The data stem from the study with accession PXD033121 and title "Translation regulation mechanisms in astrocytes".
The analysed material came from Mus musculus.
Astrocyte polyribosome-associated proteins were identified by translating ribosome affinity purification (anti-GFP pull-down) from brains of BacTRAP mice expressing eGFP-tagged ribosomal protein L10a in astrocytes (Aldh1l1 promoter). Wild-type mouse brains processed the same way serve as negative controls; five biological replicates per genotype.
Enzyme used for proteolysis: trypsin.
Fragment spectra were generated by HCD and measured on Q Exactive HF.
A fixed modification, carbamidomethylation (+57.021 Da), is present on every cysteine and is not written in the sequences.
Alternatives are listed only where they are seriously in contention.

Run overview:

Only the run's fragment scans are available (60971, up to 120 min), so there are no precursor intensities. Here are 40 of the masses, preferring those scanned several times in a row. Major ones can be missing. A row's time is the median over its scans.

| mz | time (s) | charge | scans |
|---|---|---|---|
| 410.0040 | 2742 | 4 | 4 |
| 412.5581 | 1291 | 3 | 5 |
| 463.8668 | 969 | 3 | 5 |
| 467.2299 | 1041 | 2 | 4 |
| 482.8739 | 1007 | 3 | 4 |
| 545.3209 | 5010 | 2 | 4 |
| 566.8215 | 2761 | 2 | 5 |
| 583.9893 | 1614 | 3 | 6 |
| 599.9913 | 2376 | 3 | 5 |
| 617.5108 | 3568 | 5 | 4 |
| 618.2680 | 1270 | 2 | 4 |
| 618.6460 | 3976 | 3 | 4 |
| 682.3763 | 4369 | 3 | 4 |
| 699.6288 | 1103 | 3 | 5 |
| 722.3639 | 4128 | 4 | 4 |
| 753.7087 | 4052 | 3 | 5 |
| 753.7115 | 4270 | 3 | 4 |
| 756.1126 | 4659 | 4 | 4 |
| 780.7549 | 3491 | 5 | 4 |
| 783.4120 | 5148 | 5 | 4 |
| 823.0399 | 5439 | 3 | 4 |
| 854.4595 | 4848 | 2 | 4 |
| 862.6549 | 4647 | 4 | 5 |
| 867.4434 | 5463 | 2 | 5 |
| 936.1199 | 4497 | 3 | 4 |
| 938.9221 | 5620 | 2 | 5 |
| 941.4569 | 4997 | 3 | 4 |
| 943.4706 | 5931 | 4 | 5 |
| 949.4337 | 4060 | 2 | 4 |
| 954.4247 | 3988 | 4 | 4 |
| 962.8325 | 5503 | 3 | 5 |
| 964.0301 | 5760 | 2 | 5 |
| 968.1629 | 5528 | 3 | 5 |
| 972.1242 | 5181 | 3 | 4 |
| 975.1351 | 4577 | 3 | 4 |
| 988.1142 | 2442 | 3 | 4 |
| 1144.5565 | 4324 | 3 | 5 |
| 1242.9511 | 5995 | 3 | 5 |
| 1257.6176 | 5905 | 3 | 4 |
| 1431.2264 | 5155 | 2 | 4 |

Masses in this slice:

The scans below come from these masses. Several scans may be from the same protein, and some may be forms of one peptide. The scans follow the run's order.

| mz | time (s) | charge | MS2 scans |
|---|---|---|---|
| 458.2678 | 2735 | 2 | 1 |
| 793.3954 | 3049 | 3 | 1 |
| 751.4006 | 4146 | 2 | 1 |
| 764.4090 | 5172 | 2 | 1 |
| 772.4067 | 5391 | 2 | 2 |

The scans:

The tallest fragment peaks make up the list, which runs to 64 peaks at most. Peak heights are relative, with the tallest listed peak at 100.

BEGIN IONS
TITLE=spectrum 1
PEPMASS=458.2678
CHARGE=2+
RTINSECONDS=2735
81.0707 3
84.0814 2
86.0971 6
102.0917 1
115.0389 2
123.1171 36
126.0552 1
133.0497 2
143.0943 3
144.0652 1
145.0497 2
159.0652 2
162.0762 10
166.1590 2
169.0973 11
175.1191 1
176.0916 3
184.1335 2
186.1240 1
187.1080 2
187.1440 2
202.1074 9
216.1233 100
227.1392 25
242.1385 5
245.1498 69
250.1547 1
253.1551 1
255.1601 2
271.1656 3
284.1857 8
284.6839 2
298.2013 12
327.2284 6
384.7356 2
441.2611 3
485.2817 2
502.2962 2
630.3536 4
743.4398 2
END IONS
Fragment assignments: 175.1191 is y1+ +R; 502.2962 is y4+ +DVL; 630.3536 is y5+ +Q; 743.4398 is y6+ +I; 86.0971 is imm(L/I)
Leading candidate: ATIQDVLR
Probability: 80%
Not ruled out: ATLQDVIR (prob. 10%)
Mass alone cannot separate the I and L versions.
Source protein: AP-2 complex subunit alpha-2 (Ap2a2, P17427) (or a close relative)

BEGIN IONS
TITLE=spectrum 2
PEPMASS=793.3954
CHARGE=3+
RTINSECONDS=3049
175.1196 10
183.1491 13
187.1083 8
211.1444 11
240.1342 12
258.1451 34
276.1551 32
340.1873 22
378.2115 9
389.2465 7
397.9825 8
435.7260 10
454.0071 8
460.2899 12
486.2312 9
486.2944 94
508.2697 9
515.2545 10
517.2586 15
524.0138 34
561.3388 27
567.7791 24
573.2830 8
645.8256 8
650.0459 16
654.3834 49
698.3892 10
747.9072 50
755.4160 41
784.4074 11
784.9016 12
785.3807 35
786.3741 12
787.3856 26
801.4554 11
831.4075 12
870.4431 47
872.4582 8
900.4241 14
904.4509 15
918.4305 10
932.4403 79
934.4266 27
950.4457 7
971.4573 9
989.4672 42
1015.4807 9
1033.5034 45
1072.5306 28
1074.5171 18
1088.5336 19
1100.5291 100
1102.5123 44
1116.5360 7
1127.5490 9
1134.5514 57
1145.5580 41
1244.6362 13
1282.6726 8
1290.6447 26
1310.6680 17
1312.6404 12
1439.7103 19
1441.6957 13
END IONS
Fragment assignments: none
Leading candidate: none found

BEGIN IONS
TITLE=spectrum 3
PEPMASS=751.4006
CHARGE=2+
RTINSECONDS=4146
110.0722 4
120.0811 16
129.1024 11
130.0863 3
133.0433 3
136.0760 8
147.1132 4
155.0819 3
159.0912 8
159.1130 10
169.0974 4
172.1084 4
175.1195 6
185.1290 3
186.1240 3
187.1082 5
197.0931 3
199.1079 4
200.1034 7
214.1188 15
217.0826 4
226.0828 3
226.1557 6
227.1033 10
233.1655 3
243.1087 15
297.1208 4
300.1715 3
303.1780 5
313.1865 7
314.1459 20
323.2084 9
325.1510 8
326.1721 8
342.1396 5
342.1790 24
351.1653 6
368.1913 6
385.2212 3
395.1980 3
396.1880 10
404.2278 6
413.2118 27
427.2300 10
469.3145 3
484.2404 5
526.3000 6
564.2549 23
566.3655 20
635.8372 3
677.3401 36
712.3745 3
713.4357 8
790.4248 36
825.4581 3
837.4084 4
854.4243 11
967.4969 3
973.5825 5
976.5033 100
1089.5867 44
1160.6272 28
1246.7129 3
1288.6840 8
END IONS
Fragment assignments: 175.1195 is y1+ +R; 303.1780 is y3+ +GA; 404.2278 is y4+ +T; 564.2549 is y5+ +C; 677.3401 is y6+ +L; 790.4248 is y7+ +L; 976.5033 is y8+ +W; 1089.5867 is y9+ +I; 1160.6272 is y10+ +A; 1288.6840 is y11+ +Q; 214.1188 is b2+ +VN; 342.1790 is b3+ +Q; 413.2118 is b4+ +A; 526.3000 is b5+ +I; 712.3745 is b6+ +W; 825.4581 is b7+ +L; 635.8372 is y11-H2O++; 197.0931 is b2-NH3+; 325.1510 is b3-NH3+; 395.1980 is b4-H2O+; 396.1880 is b4-NH3+; 186.1240 is a2+; 385.2212 is a4+; 172.1084 is int. QA-CO; 185.1290 is int. AI; 200.1034 is int. QA; 243.1087 is int. NQ; 300.1715 is int. IW; 313.1865 is int. QAI; 314.1459 is int. NQA; 427.2300 is int. NQAI; 133.0433 is imm(C(cam)); 159.0912 is imm(W)
Leading candidate: VNQAIWLLCTGAR
Probability: 99%
Not ruled out: none in contention
Source protein: Small ribosomal subunit protein uS7 (Rps5, P97461)

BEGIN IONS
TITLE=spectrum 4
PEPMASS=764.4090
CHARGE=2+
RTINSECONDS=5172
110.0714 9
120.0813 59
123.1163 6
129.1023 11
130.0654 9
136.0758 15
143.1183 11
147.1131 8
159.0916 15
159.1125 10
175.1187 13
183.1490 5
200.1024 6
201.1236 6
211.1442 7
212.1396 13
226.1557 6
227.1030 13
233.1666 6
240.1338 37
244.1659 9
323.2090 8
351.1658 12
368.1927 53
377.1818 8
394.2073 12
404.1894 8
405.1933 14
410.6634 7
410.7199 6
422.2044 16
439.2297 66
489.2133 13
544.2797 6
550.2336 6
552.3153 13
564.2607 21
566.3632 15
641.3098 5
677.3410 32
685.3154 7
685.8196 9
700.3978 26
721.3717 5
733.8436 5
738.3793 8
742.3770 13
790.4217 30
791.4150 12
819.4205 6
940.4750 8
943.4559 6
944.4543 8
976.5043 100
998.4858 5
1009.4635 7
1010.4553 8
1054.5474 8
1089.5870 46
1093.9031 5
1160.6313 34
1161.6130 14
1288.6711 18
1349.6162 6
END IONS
Against scan 3, the neutral mass is about 26.02 Da heavier. The peaks in common include scan 3's y1+, y5+, y6+, y7+, y8+, y9+, y10+ and y11+. Shifted by that mass: that scan's b2+ to 240.1338, b3+ to 368.1927, b4+ to 439.2297, b5+ to 552.3153.
Fragment assignments: 175.1187 is y1+ +R; 564.2607 is y5+; 677.3410 is y6+ +L; 790.4217 is y7+ +L; 976.5043 is y8+ +W; 1089.5870 is y9+ +I; 1160.6313 is y10+ +A; 1288.6711 is y11+ +Q; 240.1338 is b2+ +[Delta:H(2)C(2)]-VN; 368.1927 is b3+ +Q; 439.2297 is b4+ +A; 552.3153 is b5+ +I; 351.1658 is b3-NH3+; 422.2044 is b4-NH3+; 721.3717 is b6-NH3+; 212.1396 is a2+; 200.1024 is int. QA; 159.0916 is imm(W)
Leading candidate: [Delta:H(2)C(2)]-VNQAIWLLCTGAR
Probability: 85%
Not ruled out: none in contention
Source protein: Small ribosomal subunit protein uS7 (Rps5, P97461)

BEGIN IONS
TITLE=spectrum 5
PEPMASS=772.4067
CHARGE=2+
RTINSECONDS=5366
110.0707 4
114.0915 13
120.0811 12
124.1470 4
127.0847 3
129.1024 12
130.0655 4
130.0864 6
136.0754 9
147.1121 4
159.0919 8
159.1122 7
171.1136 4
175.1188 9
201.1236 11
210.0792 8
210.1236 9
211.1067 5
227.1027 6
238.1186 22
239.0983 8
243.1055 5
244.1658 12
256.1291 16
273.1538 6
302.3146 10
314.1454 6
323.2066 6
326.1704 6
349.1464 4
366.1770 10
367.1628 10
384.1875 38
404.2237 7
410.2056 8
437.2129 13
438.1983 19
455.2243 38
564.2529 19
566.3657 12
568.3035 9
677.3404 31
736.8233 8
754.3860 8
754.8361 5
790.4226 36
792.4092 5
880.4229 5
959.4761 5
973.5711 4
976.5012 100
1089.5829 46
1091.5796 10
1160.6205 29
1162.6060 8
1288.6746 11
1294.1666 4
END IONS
Against scan 3, this peptide measures about 42.01 Da heavier. Recurring here: scan 3's y4+, y5+, y6+, y7+, y8+, y9+, y10+ and y11+. Moved by the same mass: scan 3's b2+ to 256.1291, b3+ to 384.1875, b4+ to 455.2243, b5+ to 568.3035, b6+ to 754.3860.
Fragment assignments: 175.1188 is y1+ +R; 404.2237 is y4+ +TGA; 564.2529 is y5+ +C; 677.3404 is y6+ +L; 790.4226 is y7+ +L; 976.5012 is y8+ +W; 1089.5829 is y9+ +I; 1160.6205 is y10+ +A; 1288.6746 is y11+ +Q; 256.1291 is b2+ +[Acetyl]-VN; 384.1875 is b3+ +Q; 455.2243 is b4+ +A; 568.3035 is b5+ +I; 754.3860 is b6+ +W; 959.4761 is y8-NH3+; 238.1186 is b2-H2O+; 239.0983 is b2-NH3+; 366.1770 is b3-H2O+; 367.1628 is b3-NH3+; 437.2129 is b4-H2O+; 438.1983 is b4-NH3+; 114.0915 is a1+; 314.1454 is int. NQA; 159.0919 is imm(W)
Leading candidate: [Acetyl]-VNQAIWLLCTGAR
Probability: 65%
Not ruled out: none in contention
Source protein: Small ribosomal subunit protein uS7 (Rps5, P97461), if the peptide is right

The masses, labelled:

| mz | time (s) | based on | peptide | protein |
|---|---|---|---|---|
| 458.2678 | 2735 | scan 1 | ATIQDVLR (I or L uncertain) | Ap2a2 (or a close relative) |
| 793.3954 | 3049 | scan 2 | no label | - |
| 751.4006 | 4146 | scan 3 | VNQAIWLLCTGAR | Rps5 |
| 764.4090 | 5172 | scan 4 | [Delta:H(2)C(2)]-VNQAIWLLCTGAR | Rps5 |
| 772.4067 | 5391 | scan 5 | [Acetyl]-VNQAIWLLCTGAR (uncertain) | Rps5, if the peptide is right |